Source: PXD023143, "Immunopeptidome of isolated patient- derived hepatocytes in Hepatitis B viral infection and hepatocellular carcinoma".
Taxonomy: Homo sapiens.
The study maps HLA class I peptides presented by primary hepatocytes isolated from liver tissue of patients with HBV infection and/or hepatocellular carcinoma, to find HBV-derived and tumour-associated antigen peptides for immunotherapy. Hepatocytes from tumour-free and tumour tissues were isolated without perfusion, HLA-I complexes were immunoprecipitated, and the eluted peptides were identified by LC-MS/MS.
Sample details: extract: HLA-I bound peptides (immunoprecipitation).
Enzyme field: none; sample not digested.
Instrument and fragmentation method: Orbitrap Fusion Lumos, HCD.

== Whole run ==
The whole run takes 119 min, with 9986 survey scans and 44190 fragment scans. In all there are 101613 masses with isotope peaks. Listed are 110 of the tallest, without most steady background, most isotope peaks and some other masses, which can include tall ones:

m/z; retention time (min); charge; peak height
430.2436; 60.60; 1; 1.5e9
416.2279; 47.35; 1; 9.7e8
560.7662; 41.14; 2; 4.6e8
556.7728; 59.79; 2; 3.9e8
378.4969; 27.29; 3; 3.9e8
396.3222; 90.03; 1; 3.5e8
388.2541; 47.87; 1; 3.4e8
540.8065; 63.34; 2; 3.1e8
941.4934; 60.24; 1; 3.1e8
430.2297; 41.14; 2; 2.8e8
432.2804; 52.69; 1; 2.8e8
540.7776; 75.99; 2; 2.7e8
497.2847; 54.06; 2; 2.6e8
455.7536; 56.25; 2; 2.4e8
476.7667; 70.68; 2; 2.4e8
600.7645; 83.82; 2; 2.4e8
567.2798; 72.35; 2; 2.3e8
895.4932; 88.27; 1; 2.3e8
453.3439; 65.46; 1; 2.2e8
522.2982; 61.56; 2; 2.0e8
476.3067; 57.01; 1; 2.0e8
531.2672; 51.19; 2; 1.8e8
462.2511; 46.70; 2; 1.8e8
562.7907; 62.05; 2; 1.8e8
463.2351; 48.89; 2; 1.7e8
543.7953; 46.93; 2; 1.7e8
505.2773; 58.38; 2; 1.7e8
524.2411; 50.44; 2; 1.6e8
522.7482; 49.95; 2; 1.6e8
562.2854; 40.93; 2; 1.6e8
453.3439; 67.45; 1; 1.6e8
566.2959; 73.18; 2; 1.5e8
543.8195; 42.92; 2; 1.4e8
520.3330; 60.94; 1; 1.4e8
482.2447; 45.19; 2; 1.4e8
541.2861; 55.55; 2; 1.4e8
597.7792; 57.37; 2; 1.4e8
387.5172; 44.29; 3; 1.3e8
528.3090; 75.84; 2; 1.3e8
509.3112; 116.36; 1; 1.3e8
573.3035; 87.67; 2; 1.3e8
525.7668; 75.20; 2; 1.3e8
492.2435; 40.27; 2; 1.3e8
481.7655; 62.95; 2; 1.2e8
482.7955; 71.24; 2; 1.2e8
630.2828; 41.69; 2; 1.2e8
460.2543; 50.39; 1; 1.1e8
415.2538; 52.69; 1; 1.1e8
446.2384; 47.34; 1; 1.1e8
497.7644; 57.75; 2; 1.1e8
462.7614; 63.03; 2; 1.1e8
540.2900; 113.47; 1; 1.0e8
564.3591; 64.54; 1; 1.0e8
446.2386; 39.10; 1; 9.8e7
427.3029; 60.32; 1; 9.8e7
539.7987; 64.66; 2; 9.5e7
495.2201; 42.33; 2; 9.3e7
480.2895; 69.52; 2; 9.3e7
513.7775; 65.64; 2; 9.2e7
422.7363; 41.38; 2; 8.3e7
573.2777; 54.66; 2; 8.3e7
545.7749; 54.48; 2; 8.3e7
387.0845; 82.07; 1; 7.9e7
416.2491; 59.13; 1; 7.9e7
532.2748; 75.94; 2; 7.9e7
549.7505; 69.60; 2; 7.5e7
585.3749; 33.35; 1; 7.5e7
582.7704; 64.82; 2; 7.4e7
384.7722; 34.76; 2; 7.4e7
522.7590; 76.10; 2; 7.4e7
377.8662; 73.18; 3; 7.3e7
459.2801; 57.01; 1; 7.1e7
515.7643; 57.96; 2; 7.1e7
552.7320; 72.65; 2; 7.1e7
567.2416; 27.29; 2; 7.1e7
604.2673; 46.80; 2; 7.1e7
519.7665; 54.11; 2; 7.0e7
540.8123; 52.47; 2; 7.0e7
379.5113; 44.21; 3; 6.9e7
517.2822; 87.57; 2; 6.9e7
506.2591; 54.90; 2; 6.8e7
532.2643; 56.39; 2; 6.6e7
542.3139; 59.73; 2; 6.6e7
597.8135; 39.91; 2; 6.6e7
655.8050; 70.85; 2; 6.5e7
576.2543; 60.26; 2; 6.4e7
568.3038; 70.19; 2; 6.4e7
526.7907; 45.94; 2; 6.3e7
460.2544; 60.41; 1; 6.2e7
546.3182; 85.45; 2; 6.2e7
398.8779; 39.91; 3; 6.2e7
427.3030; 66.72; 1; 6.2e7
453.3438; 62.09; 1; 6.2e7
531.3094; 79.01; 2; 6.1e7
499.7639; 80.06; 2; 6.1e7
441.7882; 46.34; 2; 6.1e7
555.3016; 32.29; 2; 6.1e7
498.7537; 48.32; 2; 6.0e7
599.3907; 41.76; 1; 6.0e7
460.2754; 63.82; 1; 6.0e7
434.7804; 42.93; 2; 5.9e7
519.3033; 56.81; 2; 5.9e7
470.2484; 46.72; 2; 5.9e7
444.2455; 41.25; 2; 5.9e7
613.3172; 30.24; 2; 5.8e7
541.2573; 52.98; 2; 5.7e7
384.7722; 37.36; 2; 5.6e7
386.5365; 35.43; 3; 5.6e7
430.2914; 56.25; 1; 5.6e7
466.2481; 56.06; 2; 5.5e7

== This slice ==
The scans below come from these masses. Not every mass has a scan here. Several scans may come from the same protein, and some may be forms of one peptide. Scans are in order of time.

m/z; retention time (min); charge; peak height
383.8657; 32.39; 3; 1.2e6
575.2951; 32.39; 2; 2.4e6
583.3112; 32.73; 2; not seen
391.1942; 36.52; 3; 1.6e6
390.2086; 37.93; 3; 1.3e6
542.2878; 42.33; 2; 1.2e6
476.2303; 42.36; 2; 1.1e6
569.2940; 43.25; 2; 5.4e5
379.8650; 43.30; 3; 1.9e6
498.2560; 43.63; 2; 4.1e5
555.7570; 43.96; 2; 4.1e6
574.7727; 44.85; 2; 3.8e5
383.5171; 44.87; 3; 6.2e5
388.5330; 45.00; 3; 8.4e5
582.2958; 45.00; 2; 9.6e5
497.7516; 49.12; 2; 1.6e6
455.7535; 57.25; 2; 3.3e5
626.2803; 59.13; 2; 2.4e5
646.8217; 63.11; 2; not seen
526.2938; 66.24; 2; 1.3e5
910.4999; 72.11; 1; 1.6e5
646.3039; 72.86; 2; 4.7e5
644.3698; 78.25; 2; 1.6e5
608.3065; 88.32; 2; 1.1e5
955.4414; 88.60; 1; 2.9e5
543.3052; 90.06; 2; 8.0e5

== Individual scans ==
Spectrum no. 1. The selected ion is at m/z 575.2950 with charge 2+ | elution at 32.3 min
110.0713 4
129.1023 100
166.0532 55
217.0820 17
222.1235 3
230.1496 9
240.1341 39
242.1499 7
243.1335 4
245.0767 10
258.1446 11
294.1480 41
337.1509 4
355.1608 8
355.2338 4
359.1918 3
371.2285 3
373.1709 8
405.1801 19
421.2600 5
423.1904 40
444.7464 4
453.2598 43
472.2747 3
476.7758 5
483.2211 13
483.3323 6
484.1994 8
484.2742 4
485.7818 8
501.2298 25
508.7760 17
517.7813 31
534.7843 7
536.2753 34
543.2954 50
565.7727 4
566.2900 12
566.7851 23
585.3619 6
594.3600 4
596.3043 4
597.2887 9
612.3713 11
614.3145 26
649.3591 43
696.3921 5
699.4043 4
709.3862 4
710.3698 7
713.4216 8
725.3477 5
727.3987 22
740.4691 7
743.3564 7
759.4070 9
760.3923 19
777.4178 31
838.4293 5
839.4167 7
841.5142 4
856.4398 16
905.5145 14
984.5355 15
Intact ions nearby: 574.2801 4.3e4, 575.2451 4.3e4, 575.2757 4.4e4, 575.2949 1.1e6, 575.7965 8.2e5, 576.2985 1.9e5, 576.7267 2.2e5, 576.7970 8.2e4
Best candidate: DEKQLIEKM[Oxidation], 99%
From: ADP-ribosylation factor-like protein 8B (ARL8B, Q9NVJ2)
Assignments:
y1: 166.0532
parent-CH4SO++: 543.2954
y7++: 453.2598
y5: 649.3591
y2: 294.1480
y3: 423.1904
internal EK-H2O: 240.1341
y4: 536.2753
y8++: 517.7813
y6: 777.4178
b5: 614.3145
b4: 501.2298
parent-NH3++: 566.7851
b6: 727.3987
y6-NH3: 760.3923
y3-H2O: 405.1801
a2: 217.0820
y8-H2O++: 508.7760
b7: 856.4398
b8: 984.5355
y7: 905.5145
b4-H2O: 483.2211
parent-H2O++: 566.2900
internal EK: 258.1446
b2: 245.0767
y6-H2O: 759.4070
b5-NH3: 597.2887
y2-CH4SO: 230.1496
b3: 373.1709
b4-NH3: 484.1994
y6-CH4SO: 713.4216
y8-CH4SO++: 485.7818
b3-H2O: 355.1608
b6-NH3: 710.3698
b7-NH3: 839.4167
internal QL: 242.1499
y5-CH4SO: 585.3619
internal KQLI: 483.3323
y7-CH4SO++: 421.2600
b7-H2O: 838.4293
b5-H2O: 596.3043
internal QLI: 355.2338
y7-CH4SO: 841.5142
y7-NH3++: 444.7464
a6: 699.4043
b6-H2O: 709.3862
internal IE: 243.1335
internal QLIE: 484.2742
internal IEK: 371.2285
y4-CH4SO: 472.2747
y3-CH4SO: 359.1918

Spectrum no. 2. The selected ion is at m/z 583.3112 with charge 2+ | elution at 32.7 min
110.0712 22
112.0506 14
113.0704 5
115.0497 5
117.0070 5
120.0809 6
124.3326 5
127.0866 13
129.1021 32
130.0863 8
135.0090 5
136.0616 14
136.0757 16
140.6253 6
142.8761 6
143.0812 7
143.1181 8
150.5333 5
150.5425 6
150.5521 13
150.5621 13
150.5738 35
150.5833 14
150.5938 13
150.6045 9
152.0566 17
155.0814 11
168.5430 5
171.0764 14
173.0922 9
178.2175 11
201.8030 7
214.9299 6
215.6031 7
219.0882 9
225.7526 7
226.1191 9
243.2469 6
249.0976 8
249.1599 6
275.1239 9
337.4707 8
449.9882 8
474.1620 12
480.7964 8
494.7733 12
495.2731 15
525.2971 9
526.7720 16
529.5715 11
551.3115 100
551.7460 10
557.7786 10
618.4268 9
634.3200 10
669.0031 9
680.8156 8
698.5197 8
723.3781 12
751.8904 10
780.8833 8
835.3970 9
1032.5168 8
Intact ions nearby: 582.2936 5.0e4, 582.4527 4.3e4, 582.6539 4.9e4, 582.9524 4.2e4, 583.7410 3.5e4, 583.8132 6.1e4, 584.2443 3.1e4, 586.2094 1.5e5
Best candidate: no reliable match

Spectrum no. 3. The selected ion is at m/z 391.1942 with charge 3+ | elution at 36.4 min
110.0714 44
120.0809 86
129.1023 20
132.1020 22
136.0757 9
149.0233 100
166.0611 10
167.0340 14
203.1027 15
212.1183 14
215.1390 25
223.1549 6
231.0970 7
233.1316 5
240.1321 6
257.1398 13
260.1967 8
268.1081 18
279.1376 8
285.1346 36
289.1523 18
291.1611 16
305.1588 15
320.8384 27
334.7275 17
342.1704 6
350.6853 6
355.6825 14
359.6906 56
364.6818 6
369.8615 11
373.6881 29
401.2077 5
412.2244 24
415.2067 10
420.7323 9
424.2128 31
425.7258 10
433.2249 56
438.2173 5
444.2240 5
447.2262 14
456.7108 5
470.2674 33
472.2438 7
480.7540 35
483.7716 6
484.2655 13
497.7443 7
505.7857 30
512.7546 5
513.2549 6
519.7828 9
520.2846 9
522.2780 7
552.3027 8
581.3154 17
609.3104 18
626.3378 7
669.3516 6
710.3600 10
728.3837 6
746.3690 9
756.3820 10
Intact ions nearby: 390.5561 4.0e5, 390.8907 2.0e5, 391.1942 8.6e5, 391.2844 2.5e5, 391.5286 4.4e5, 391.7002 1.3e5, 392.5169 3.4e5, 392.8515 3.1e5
Best candidate: FHIRDSHM[Oxidation]L, 99%
From: Bridge-like lipid transfer protein family member 3B (BLTP3B, A0JNW5)
Assignments:
imm F: 120.0809
imm H: 110.0714
b2: 285.1346
y8-CH4SO++: 480.7540
y2-CH4SO: 215.1390
y7-CH4SO++: 412.2244
y1: 132.1020
b7++: 447.2262
a2: 257.1398
parent-CH4SO+++: 369.8615
y6-CH4SO: 710.3600
b6: 756.3820
y2: 279.1376
internal HIRD: 522.2780
y8+++: 342.1704
a6: 728.3837
y8++ isotope: 513.2549
b5: 669.3516
y8++: 512.7546
b7-H2O++: 438.2173
y7++: 444.2240

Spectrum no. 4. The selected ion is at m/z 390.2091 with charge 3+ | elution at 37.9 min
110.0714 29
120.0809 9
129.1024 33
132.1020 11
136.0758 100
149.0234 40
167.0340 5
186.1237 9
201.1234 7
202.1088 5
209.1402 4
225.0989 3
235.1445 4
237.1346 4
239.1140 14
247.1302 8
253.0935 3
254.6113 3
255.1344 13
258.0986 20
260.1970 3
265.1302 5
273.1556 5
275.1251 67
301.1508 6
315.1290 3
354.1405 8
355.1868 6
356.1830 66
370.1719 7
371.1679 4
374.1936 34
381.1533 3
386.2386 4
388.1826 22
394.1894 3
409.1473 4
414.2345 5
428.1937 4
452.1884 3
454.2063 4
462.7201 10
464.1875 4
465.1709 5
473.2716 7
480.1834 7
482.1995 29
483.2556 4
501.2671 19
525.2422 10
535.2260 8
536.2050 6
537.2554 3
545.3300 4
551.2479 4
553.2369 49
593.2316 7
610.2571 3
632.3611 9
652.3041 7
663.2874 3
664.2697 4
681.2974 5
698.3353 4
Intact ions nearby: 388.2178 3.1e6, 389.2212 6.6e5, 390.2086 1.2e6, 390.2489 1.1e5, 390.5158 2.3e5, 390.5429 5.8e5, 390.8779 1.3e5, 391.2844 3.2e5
Best candidate: HHVYSGKDLI, 99%
From: Nucleolar RNA helicase 2 (DDX21, Q9NR30)
Assignments:
imm Y: 136.0758
b2: 275.1251
b3-H2O: 356.1830
b3: 374.1936
imm H: 110.0714
internal SGKD: 388.1826
y1: 132.1020
b8++: 462.7201
internal GK: 186.1237
y6: 632.3611
a2: 247.1302
internal GKD: 301.1508
internal SGK: 273.1556
internal GKDL: 414.2345
internal HV: 237.1346
y5: 545.3300
b8-NH3++: 454.2063
internal HV-CO: 209.1402
b4: 537.2554

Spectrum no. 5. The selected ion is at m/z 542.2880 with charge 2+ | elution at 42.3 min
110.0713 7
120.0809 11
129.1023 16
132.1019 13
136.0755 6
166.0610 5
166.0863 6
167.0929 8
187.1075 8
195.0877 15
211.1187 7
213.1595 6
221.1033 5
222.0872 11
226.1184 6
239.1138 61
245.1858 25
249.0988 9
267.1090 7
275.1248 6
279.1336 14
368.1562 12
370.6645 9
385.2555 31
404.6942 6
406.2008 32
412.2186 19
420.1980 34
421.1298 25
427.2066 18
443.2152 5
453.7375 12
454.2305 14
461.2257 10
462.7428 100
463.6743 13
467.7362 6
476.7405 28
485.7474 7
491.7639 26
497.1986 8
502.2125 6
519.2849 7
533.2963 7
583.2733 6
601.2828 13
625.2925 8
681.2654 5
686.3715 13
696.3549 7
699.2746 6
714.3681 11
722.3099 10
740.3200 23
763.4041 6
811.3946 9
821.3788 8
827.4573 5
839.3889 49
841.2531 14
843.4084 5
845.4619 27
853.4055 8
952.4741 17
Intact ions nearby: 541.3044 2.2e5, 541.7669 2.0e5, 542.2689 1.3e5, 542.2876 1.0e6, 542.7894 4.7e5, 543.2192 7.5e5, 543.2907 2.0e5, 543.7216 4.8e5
Best candidate: THEEKDVLL, 99%
From: Proline and serine-rich protein 2 (PROSER2, Q86WR7)
Assignments:
b2: 239.1138
b7: 839.3889
b7++: 420.1980
b8++: 476.7405
y7: 845.4619
y8++: 491.7639
y2: 245.1858
b6: 740.3200
b8: 952.4741
y1: 132.1019
b3: 368.1562
b6-H2O: 722.3099
a7: 811.3946
internal HE-H2O: 249.0988
b6++: 370.6645
b7-H2O: 821.3788
b4: 497.1986
b5: 625.2925
a2: 211.1187
internal HE: 267.1090
imm H: 110.0713
b8-H2O++: 467.7362
internal EEKD: 502.2125
internal VL: 213.1595
y7-H2O: 827.4573
b2-H2O: 221.1033

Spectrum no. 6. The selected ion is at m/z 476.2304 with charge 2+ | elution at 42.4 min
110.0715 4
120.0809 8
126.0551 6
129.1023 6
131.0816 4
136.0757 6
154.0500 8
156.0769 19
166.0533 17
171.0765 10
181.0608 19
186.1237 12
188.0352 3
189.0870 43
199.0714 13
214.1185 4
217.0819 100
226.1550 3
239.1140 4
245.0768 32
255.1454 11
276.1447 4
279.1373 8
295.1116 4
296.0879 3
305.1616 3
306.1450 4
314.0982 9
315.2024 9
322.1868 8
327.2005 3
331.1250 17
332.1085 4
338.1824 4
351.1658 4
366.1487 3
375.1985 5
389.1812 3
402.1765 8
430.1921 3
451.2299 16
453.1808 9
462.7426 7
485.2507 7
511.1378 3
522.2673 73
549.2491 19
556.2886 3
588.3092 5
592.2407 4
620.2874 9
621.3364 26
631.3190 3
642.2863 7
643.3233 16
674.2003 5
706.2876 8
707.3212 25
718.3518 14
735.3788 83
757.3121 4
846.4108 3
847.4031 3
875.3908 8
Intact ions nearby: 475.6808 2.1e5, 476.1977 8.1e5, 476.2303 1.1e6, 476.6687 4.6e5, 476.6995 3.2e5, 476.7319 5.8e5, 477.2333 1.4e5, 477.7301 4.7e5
Best candidate: SENVAERF, 99%
From: 3-ketoacyl-CoA thiolase, peroxisomal (ACAA1, P09110)
Assignments:
b2: 217.0819
y6: 735.3788
y4: 522.2673
a2: 189.0870
y5: 621.3364
b3: 331.1250
y3: 451.2299
y6-NH3: 718.3518
b2-H2O: 199.0714
internal NV-CO: 186.1237
b3-NH3: 314.0982
y2: 322.1868
imm F: 120.0809
internal NV: 214.1185
b4: 430.1921
y2-NH3: 305.1616
y7-H2O: 846.4108
Looks chimeric with: DESAFM[Oxidation]VH, charge 2, m/z 476.20; its peaks: y1 156.0769, b2 245.0768, y2 255.1454, b3 332.1085, y4 549.2491, y5 620.2874, y6 707.3212

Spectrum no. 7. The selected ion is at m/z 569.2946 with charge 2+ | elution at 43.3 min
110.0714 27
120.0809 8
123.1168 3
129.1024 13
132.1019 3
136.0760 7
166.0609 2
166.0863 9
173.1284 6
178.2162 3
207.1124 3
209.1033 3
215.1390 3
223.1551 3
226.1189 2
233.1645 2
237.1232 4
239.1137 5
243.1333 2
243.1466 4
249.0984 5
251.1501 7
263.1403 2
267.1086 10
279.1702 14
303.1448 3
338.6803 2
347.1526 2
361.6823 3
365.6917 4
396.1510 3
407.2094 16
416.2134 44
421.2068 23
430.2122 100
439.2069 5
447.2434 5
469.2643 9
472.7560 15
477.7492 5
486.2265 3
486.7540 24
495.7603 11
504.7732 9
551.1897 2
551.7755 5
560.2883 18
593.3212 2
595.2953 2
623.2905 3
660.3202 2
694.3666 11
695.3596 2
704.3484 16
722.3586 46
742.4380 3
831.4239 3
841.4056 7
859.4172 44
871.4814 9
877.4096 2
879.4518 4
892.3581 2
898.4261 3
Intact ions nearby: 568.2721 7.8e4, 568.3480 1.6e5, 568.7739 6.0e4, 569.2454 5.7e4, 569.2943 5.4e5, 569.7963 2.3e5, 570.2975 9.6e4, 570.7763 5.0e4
Best candidate: EHERAVHLF, 99%
From: Endothelial lipase (LIPG, Q9Y5X9)
Assignments:
b7++: 430.2122
b6: 722.3586
b7: 859.4172
imm H: 110.0714
b8++: 486.7540
b7-H2O++: 421.2068
parent-H2O++: 560.2883
b6-H2O: 704.3484
y2: 279.1702
a6: 694.3666
b2: 267.1086
y8++: 504.7732
y1: 166.0863
y7: 871.4814
imm F: 120.0809
internal HL: 251.1501
b7-H2O: 841.4056
b2-H2O: 249.0984
b8-H2O++: 477.7492
a2: 239.1137
a7: 831.4239
y6: 742.4380
b6++: 361.6823
internal HL-CO: 223.1551
b3: 396.1510
b5-H2O++: 303.1448
b5: 623.2905
a5: 595.2953

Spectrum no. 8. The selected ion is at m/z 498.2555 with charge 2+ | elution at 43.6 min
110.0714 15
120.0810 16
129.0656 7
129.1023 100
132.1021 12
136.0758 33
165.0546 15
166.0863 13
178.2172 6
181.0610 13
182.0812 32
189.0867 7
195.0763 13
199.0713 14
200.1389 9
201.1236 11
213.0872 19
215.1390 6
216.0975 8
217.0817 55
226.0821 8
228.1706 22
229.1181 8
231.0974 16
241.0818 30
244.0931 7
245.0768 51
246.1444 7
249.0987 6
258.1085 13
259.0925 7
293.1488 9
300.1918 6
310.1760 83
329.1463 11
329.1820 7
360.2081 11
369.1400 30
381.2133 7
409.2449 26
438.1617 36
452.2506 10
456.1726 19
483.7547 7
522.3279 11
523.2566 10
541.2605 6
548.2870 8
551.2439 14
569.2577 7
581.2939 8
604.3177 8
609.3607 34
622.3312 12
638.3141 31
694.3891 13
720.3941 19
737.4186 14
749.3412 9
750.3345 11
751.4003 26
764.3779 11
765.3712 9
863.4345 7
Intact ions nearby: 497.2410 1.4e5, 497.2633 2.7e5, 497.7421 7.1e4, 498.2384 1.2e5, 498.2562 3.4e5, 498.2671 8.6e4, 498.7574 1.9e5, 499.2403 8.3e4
Best candidate: EEQSIVKY, 99%
From: CTP synthase 2 (CTPS2, Q9NRF8)
Assignments:
y2: 310.1760
y5: 609.3607
imm Y: 136.0758
y1: 182.0812
b2-H2O: 241.0818
b3-H2O: 369.1400
y3: 409.2449
y6-NH3: 720.3941
b4-H2O: 456.1726
a2: 231.0974
y6: 737.4186
y4: 522.3279
y6-H2O++: 360.2081
y2-NH3: 293.1488
b2: 259.0925
internal QSI: 329.1820
b5-H2O: 569.2577
internal SIV: 300.1918

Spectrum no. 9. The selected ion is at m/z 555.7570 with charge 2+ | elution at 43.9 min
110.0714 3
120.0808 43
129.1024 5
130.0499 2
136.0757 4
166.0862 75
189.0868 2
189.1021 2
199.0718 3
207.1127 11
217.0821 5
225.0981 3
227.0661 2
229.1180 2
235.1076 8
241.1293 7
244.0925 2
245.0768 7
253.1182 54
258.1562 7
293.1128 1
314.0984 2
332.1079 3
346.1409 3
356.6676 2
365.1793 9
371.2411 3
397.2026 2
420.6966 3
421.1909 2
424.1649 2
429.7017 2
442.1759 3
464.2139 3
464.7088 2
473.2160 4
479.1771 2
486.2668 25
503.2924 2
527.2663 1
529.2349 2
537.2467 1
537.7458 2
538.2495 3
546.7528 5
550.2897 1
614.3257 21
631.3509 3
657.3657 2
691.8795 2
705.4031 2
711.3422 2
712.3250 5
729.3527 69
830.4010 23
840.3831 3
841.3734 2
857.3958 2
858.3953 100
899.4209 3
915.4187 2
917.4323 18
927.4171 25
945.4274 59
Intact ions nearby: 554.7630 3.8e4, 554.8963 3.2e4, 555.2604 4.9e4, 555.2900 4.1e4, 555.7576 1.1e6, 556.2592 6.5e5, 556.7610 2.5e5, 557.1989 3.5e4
Best candidate: TRLDQDESF, 99%
From: Apoptotic protease-activating factor 1 (APAF1, O14727)
Assignments:
b7: 858.3953
y1: 166.0862
b6: 729.3527
b8: 945.4274
y2: 253.1182
imm F: 120.0808
b4: 486.2668
b8-H2O: 927.4171
a7: 830.4010
b5: 614.3257
a8: 917.4323
b6++: 365.1793
y2-H2O: 235.1076
b2: 258.1562
internal DE: 245.0768
b2-NH3: 241.1293
b6-NH3: 712.3250
parent-H2O++: 546.7528
internal ES: 217.0821
b8++: 473.2160
internal ES-H2O: 199.0718
b3: 371.2411
b8-H2O++: 464.2139
b7-H2O: 840.3831
internal DES: 332.1079
b7-H2O++: 420.6966
b7++: 429.7017
b7-NH3: 841.3734
b6-NH3++: 356.6676
internal DQ: 244.0925
internal DE-H2O: 227.0661
internal ES-CO: 189.0868
b8-NH3++: 464.7088
b6-H2O: 711.3422
internal DES-H2O: 314.0984
b7-NH3++: 421.1909
y4-H2O: 479.1771
internal LD: 229.1180

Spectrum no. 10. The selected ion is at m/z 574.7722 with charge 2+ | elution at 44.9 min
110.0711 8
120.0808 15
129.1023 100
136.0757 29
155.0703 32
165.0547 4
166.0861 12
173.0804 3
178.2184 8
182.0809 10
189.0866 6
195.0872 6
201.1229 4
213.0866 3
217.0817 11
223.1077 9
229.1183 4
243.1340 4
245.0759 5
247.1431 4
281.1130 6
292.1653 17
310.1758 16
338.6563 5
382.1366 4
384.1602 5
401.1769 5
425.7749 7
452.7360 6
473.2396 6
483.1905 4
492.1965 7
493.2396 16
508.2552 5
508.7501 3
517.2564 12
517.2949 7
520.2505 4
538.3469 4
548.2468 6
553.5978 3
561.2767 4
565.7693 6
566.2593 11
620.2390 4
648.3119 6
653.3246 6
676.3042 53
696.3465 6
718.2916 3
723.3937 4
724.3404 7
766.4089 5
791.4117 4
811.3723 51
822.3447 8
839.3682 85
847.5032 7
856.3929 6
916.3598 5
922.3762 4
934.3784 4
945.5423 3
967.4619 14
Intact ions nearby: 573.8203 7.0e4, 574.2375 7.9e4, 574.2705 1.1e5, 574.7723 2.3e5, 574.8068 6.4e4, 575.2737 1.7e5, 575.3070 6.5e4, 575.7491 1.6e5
Best candidate: DERFQYKY, 99%
From: Zinc finger protein 652 (ZNF652, Q9Y2D9)
Assignments:
b6: 839.3682
b5: 676.3042
a6: 811.3723
imm Y: 136.0757
y2-H2O: 292.1653
y2: 310.1758
imm F: 120.0808
b7: 967.4619
y7++: 517.2564
parent-NH3++: 566.2593
a2: 217.0817
y1: 182.0809
b6-NH3: 822.3447
y6++: 452.7360
parent-H2O++: 565.7693
a5: 648.3119
b4: 548.2468
y3: 473.2396
b3: 401.1769
b2: 245.0759
b5++: 338.6563
y7-H2O++: 508.2552
internal ERFQ: 561.2767
a4: 520.2505
y7-NH3++: 508.7501

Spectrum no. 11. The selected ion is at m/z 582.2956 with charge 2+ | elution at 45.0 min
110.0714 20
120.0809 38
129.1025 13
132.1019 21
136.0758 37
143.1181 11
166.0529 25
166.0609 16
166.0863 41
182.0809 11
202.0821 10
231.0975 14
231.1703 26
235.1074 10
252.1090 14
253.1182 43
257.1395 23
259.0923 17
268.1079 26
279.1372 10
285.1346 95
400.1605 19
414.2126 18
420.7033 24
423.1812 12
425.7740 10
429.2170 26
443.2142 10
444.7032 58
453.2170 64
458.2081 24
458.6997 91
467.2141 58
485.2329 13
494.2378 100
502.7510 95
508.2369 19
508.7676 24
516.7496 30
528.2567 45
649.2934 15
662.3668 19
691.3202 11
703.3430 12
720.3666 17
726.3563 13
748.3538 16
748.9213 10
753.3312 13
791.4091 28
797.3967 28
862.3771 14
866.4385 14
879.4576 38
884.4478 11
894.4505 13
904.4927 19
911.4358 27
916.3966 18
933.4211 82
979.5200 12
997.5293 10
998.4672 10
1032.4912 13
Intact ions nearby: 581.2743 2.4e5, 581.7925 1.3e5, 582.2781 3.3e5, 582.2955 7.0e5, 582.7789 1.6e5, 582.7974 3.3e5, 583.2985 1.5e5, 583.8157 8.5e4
Best candidate: FHDKYGNAVL, 99%
From: Cytochrome c oxidase subunit 7B2, mitochondrial (COX7B2, Q8TF08) (or a close relative)
Assignments:
b2: 285.1346
b8-NH3++: 458.6997
b8: 933.4211
b8++: 467.2141
b4: 528.2567
imm F: 120.0809
y8: 879.4576
imm Y: 136.0758
b9++: 516.7496
y2: 231.1703
b8-H2O++: 458.2081
a2: 257.1395
y1: 132.1019
imm H: 110.0714
b3: 400.1605
b9-NH3++: 508.2369
b8-NH3: 916.3966
b7: 862.3771
b9: 1032.4912
b7-NH3++: 423.1812
b5: 691.3202
Looks chimeric with: IYHNPTANSF, charge 2, m/z 582.28; its peaks: y1 166.0863, y2 253.1182, b3 414.2126, b6 726.3563, b7 797.3967, b8 911.4358, b9 998.4672

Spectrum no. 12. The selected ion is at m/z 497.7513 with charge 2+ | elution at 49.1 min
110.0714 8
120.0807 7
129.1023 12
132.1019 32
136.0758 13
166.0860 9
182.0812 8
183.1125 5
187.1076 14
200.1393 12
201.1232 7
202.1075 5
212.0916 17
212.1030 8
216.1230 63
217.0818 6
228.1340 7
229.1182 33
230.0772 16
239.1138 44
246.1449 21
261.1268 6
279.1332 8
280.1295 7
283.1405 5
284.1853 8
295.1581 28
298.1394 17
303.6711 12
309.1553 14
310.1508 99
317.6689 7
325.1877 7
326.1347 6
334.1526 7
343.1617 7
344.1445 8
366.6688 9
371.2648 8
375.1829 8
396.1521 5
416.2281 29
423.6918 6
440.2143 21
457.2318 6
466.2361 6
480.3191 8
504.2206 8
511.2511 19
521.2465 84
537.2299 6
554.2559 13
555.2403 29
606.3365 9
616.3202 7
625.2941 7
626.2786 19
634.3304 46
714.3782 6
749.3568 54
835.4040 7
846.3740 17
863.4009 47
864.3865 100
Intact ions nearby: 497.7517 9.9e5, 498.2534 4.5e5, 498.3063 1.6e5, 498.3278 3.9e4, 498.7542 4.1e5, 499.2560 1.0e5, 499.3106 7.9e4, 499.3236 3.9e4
Best candidate: THAPNLDNI, 99%
From: Protein NDRG2 (NDRG2, Q9UN36)
Assignments:
b3: 310.1508
b5: 521.2465
b7: 749.3568
b8: 863.4009
b6: 634.3304
b2: 239.1138
y2-NH3: 229.1182
y1: 132.1019
internal PNLD: 440.2143
y2: 246.1449
b8-NH3: 846.3740
internal DN: 230.0772
b6-NH3++: 309.1553
internal PNLDN: 554.2559
a6: 606.3365
b7-NH3++: 366.6688
b5-NH3: 504.2206
b7++: 375.1829
internal PN: 212.1030
imm H: 110.0714
y3-NH3: 344.1445
y3-H2O: 343.1617
b6++: 317.6689
internal PNL: 325.1877
y2-H2O: 228.1340
a8: 835.4040
b6-H2O: 616.3202
b8-NH3++: 423.6918
b5++: 261.1268
y4-NH3: 457.2318
internal APN: 283.1405

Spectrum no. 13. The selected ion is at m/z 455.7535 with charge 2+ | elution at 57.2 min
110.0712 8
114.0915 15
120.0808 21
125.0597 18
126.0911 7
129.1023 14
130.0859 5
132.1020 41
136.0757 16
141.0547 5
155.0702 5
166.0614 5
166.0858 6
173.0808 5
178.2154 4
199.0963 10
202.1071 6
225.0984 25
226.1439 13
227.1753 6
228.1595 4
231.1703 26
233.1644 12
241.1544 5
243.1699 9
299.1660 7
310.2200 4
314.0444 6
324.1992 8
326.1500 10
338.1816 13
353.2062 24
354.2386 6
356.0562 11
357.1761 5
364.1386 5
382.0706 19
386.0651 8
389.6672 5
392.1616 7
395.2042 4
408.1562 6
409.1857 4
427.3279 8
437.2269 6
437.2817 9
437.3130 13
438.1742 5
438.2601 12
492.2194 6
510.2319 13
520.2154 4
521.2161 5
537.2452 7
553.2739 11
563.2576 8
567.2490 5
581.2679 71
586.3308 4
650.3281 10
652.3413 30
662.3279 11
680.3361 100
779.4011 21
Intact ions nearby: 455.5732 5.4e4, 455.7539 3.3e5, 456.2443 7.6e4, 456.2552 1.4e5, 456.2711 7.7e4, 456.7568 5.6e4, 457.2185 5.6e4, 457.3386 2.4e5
Best candidate: SHIGDAVVI, 99%
From: Proliferating cell nuclear antigen (PCNA, P12004)
Assignments:
b7: 680.3361
b6: 581.2679
y1: 132.1020
a7: 652.3413
y2: 231.1703
b2: 225.0984
b8: 779.4011
y1-H2O: 114.0915
b3: 338.1816
b5: 510.2319
a6: 553.2739
b7-H2O: 662.3279
imm H: 110.0712
b6-H2O: 563.2576
b5-H2O: 492.2194
internal IGDA: 357.1761
b4: 395.2042

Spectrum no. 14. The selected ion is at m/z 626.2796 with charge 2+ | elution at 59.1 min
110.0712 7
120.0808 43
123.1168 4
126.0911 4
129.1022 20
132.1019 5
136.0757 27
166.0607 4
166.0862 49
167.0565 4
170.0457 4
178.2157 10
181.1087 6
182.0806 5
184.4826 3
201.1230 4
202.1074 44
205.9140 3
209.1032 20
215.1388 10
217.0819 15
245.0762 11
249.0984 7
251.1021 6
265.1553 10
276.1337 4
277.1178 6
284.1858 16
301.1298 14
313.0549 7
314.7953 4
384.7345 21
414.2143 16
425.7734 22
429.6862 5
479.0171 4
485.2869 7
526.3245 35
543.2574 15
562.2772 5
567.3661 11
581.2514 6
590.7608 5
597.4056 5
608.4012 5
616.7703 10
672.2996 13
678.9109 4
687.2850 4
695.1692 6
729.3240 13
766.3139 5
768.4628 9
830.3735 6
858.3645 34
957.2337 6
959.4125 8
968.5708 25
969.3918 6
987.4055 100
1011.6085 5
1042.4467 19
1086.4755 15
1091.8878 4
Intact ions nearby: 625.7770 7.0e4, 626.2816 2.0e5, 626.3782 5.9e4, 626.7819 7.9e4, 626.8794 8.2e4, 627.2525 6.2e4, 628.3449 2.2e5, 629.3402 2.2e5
Best candidate: YHIEEGEEVF, 99%
From: 3-hydroxyanthranilate 3,4-dioxygenase (HAAO, P46952)
Assignments:
b8: 987.4055
y1: 166.0862
imm F: 120.0808
b7: 858.3645
imm Y: 136.0757
b3: 414.2143
b9: 1086.4755
b4: 543.2574
b2: 301.1298
b5: 672.2996
b6: 729.3240
y2: 265.1553
a8: 959.4125
imm H: 110.0712
a7: 830.3735
b8-H2O: 969.3918
b7++: 429.6862

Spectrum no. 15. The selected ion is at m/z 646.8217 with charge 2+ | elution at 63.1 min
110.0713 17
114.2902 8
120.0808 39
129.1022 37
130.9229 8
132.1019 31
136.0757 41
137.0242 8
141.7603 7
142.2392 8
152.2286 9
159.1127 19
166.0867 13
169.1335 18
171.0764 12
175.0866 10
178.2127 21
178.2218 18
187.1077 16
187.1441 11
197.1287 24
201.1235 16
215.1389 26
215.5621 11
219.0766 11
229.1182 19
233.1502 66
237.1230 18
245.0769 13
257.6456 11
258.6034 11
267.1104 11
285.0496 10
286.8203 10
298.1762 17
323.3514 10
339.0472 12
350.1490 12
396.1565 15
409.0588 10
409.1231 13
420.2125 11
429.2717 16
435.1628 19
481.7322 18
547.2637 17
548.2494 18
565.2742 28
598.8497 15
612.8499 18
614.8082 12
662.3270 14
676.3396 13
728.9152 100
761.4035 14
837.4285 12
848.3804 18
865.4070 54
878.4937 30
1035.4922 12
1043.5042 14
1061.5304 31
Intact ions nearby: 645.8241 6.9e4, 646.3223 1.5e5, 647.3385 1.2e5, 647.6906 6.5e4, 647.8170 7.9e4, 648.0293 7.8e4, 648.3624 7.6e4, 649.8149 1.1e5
Best candidate: no peptide assigned

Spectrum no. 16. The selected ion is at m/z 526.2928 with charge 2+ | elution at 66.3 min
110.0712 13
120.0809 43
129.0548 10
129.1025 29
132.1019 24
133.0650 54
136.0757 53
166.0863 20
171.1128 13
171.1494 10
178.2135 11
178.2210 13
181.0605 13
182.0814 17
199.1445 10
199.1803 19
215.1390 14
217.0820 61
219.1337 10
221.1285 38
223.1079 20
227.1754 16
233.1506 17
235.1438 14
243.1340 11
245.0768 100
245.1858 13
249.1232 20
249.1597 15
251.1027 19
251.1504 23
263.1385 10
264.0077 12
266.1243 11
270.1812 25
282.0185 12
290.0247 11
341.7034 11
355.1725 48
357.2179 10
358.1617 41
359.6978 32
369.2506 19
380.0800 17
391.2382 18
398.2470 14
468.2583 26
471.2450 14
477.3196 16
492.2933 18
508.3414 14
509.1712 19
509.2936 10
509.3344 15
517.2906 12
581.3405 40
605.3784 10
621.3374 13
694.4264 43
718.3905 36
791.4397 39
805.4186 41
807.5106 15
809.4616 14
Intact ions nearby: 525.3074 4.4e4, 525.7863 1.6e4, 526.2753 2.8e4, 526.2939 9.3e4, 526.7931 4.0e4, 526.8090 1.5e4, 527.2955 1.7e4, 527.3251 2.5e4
Best candidate: DEILLLHQA, 99%
From: Sarcolemmal membrane-associated protein (SLMAP, Q14BN4)
Assignments:
b2: 245.0768
a2: 217.0820
y3: 355.1725
y6: 694.4264
b3: 358.1617
y5: 581.3405
y4: 468.2583
internal LLHQ: 492.2933
internal LLLH: 477.3196
y7: 807.5106
b4: 471.2450
imm H: 110.0712
parent-H2O++: 517.2906

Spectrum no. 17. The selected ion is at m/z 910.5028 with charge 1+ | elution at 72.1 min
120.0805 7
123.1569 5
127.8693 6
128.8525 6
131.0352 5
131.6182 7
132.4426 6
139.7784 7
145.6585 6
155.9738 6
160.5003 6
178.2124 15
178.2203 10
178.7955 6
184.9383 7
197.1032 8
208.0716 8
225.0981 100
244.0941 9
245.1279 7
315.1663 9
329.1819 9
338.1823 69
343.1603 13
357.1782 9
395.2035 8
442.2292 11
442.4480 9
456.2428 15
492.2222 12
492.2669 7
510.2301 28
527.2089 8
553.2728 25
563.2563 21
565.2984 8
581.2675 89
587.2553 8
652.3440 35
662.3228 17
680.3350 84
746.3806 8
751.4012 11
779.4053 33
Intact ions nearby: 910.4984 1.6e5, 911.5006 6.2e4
Same neutral mass as scan 13, at another charge, but 15 min later. The peaks in common include scan 13's b2, b3, b4, b5, b6, b7 and b8.
Best candidate: SHIGDAVVI, 99%
From: Proliferating cell nuclear antigen (PCNA, P12004)
Assignments:
b2: 225.0981
b6: 581.2675
b7: 680.3350
b3: 338.1823
a7: 652.3440
b8: 779.4053
b5: 510.2301
a6: 553.2728
b6-H2O: 563.2563
b7-H2O: 662.3228
internal GDAV: 343.1603
b5-H2O: 492.2222
internal GDA: 244.0941
internal IGDA: 357.1782
b4: 395.2035
a2: 197.1032

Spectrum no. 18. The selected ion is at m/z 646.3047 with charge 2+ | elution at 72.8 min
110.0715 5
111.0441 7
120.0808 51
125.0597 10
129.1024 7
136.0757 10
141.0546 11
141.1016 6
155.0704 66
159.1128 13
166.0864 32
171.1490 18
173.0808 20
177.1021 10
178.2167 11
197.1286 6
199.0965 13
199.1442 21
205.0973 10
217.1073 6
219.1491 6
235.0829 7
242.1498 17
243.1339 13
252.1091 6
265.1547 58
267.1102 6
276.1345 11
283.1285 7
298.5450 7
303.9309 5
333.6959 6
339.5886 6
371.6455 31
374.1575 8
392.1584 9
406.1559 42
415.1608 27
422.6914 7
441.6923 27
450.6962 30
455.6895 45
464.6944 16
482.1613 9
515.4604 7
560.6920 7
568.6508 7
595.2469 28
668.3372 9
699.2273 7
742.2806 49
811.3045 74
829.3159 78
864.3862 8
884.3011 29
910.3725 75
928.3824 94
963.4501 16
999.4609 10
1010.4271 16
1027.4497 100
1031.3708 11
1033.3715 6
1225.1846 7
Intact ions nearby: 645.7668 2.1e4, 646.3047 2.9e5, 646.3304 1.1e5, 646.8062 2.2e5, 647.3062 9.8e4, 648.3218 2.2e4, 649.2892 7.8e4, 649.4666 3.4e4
Best candidate: NHDDLM[Oxidation]SVVVF, 99%
From: Bridge-like lipid transfer protein family member 3B (BLTP3B, A0JNW5)
Assignments:
b9: 1027.4497
b8: 928.3824
b7: 829.3159
b8-H2O: 910.3725
b7-H2O: 811.3045
y2: 265.1547
imm F: 120.0808
b6: 742.2806
b8-H2O++: 455.6895
b7-H2O++: 406.1559
y1: 166.0864
b6++: 371.6455
b5: 595.2469
b7++: 415.1608
internal VV: 199.1442
internal VV-CO: 171.1490
b8++: 464.6944
b9-CH4SO: 963.4501
b9-NH3: 1010.4271
a9: 999.4609
b4: 482.1613
b8-CH4SO: 864.3862
b2-NH3: 235.0829
b2: 252.1091
imm H: 110.0715

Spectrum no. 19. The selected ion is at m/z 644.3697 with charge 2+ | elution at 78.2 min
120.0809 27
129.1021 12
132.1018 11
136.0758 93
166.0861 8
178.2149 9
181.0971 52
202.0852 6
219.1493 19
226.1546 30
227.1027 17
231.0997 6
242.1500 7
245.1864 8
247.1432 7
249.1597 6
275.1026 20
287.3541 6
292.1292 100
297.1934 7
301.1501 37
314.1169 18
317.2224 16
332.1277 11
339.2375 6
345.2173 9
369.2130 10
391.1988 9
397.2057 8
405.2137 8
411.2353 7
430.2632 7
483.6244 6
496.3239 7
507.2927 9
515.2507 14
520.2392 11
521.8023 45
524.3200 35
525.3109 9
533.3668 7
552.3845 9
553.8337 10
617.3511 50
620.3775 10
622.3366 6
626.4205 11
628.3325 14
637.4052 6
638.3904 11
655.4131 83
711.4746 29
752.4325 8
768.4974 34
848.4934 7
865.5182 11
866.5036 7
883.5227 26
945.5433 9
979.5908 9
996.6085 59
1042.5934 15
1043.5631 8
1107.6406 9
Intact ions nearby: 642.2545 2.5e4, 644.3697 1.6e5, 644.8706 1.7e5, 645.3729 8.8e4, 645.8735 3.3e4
Best candidate: YQLDLPKANLL, 99%
From: Mitochondrial import receptor subunit TOM40 homolog (TOMM40, O96008)
Assignments:
b2: 292.1292
imm Y: 136.0758
y6: 655.4131
y9: 996.6085
internal PKANL: 524.3200
y7: 768.4974
internal PK: 226.1546
y8: 883.5227
b2-NH3: 275.1026
y6-NH3: 638.3904
b4: 520.2392
y8-H2O: 865.5182
y1: 132.1018
y10-H2O++: 553.8337
y10-NH3: 1107.6406
y9-NH3: 979.5908
b3: 405.2137
y2: 245.1864
internal PKAN: 411.2353
internal QL: 242.1500
y8-NH3: 866.5036
internal PKA: 297.1934
y4: 430.2632
internal LPK: 339.2375

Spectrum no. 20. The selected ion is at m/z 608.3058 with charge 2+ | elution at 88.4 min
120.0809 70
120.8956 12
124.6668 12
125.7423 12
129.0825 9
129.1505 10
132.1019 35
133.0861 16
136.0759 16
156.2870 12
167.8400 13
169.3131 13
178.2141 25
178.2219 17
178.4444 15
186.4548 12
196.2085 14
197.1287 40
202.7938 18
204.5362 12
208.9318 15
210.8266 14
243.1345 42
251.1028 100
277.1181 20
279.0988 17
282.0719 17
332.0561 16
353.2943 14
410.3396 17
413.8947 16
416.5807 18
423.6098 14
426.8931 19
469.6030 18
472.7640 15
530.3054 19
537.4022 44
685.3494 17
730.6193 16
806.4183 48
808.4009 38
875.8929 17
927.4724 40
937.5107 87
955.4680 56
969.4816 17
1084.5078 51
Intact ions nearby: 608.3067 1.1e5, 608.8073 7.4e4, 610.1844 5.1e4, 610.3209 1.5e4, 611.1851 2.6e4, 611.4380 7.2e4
Best candidate: DYPRYLFEI, 75% or another sequence or form, 25%
From: Bridge-like lipid transfer protein family member 2 (BLTP2, Q14667), if the peptide is right
Assignments:
a2: 251.1028
y7: 937.5107
imm F: 120.0809
b7: 955.4680
b8: 1084.5078
internal PRYLFE: 806.4183
y2-H2O: 243.1345
a7: 927.4724
b6: 808.4009
y1: 132.1019
internal FE: 277.1181
internal PRYL: 530.3054
b2: 279.0988
imm Y: 136.0759

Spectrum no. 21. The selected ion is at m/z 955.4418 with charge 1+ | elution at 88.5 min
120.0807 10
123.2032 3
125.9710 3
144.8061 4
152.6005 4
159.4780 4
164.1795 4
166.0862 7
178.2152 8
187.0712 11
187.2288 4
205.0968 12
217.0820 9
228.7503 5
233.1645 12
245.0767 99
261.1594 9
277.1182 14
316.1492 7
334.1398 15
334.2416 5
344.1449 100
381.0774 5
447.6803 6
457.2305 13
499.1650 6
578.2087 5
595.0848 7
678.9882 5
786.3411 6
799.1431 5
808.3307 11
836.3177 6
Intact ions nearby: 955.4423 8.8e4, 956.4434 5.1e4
Best candidate: DEVIFGEF, 98%
From: Parafibromin (CDC73, Q6P1J9)
Assignments:
b3: 344.1449
b2: 245.0767
y3-H2O: 334.1398
y2-H2O: 277.1182
b4: 457.2305
internal IF-CO: 233.1645
internal FG: 205.0968
internal GE: 187.0712
imm F: 120.0807
internal IF: 261.1594
a2: 217.0820
y1: 166.0862
a3: 316.1492

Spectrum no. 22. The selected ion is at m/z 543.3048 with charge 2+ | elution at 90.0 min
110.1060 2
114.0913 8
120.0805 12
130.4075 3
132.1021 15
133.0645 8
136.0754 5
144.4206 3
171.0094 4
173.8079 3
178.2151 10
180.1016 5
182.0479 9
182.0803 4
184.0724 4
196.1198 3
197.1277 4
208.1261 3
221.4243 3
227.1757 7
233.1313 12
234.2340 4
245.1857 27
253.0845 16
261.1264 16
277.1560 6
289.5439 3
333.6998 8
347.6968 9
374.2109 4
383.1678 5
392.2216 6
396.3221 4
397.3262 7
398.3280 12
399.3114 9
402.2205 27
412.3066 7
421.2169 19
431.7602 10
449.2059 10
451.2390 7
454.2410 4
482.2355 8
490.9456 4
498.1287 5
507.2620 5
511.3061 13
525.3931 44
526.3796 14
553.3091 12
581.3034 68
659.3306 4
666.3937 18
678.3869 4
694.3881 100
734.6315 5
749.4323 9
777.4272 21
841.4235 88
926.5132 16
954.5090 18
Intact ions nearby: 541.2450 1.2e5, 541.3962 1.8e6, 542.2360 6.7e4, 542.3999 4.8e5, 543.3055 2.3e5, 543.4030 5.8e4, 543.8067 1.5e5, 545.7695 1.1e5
Best candidate: [Gln->pyro-Glu]-QRDVVIM[Oxidation]LL, 99%
From: Ras-related protein Rab-37 (RAB37, Q96AX2)
Assignments:
b6: 694.3881
b7: 841.4235
b5: 581.3034
y2: 245.1857
b7-CH4SO: 777.4272
b7++: 421.2169
b8: 954.5090
a6: 666.3937
internal IM[Oxidation]: 261.1264
a8: 926.5132
y1: 132.1021
parent-CH4SO++: 511.3061
internal IM[Oxidation]-CO: 233.1313
a5: 553.3091
b6++: 347.6968
b4: 482.2355
y1-H2O: 114.0913
y2-H2O: 227.1757
y3: 392.2216
b3: 383.1678
a4: 454.2410
y3-H2O: 374.2109

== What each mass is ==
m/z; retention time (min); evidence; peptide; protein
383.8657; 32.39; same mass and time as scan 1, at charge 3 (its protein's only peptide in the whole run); DEKQLIEKM[Oxidation]; ARL8B (rests on one peptide)
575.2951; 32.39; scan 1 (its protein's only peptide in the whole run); DEKQLIEKM[Oxidation]; ARL8B (rests on one peptide)
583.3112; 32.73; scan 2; unassigned; -
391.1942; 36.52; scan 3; FHIRDSHM[Oxidation]L; BLTP3B
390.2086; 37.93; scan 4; HHVYSGKDLI; DDX21
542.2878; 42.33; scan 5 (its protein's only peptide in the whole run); THEEKDVLL; PROSER2 (rests on one peptide)
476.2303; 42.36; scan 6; SENVAERF; ACAA1
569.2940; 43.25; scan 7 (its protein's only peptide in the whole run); EHERAVHLF; LIPG (rests on one peptide)
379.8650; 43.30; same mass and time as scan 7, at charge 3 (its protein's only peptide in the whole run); EHERAVHLF; LIPG (rests on one peptide)
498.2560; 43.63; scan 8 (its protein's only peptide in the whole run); EEQSIVKY; CTPS2 (rests on one peptide)
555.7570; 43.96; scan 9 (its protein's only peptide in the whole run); TRLDQDESF; APAF1 (rests on one peptide)
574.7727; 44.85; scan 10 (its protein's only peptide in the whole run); DERFQYKY; ZNF652 (rests on one peptide)
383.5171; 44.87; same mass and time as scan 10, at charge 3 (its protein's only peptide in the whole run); DERFQYKY; ZNF652 (rests on one peptide)
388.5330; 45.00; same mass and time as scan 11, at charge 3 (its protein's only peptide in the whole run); FHDKYGNAVL; COX7B2 (or a close relative) (rests on one peptide)
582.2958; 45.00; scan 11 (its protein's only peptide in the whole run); FHDKYGNAVL; COX7B2 (or a close relative) (rests on one peptide)
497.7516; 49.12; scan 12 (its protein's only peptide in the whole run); THAPNLDNI; NDRG2 (rests on one peptide)
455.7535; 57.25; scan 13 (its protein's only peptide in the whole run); SHIGDAVVI; PCNA (rests on one peptide)
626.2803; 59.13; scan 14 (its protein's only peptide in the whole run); YHIEEGEEVF; HAAO (rests on one peptide)
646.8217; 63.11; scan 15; unassigned; -
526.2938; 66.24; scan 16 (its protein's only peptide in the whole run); DEILLLHQA; SLMAP (rests on one peptide)
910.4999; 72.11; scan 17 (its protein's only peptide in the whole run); SHIGDAVVI; PCNA (rests on one peptide)
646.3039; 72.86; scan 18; NHDDLM[Oxidation]SVVVF; BLTP3B
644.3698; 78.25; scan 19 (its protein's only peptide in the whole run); YQLDLPKANLL; TOMM40 (rests on one peptide)
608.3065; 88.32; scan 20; DYPRYLFEI (uncertain); BLTP2, if the peptide is right
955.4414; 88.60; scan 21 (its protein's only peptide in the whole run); DEVIFGEF; CDC73 (rests on one peptide)
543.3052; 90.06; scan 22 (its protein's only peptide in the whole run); [Gln->pyro-Glu]-QRDVVIM[Oxidation]LL; RAB37 (rests on one peptide)

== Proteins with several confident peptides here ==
- Scans 3 and 18: 2 peptides of Bridge-like lipid transfer protein family member 3B (BLTP3B, A0JNW5). These scans cover residues 1185-1195 and 1357-1365 of its 1464 residues.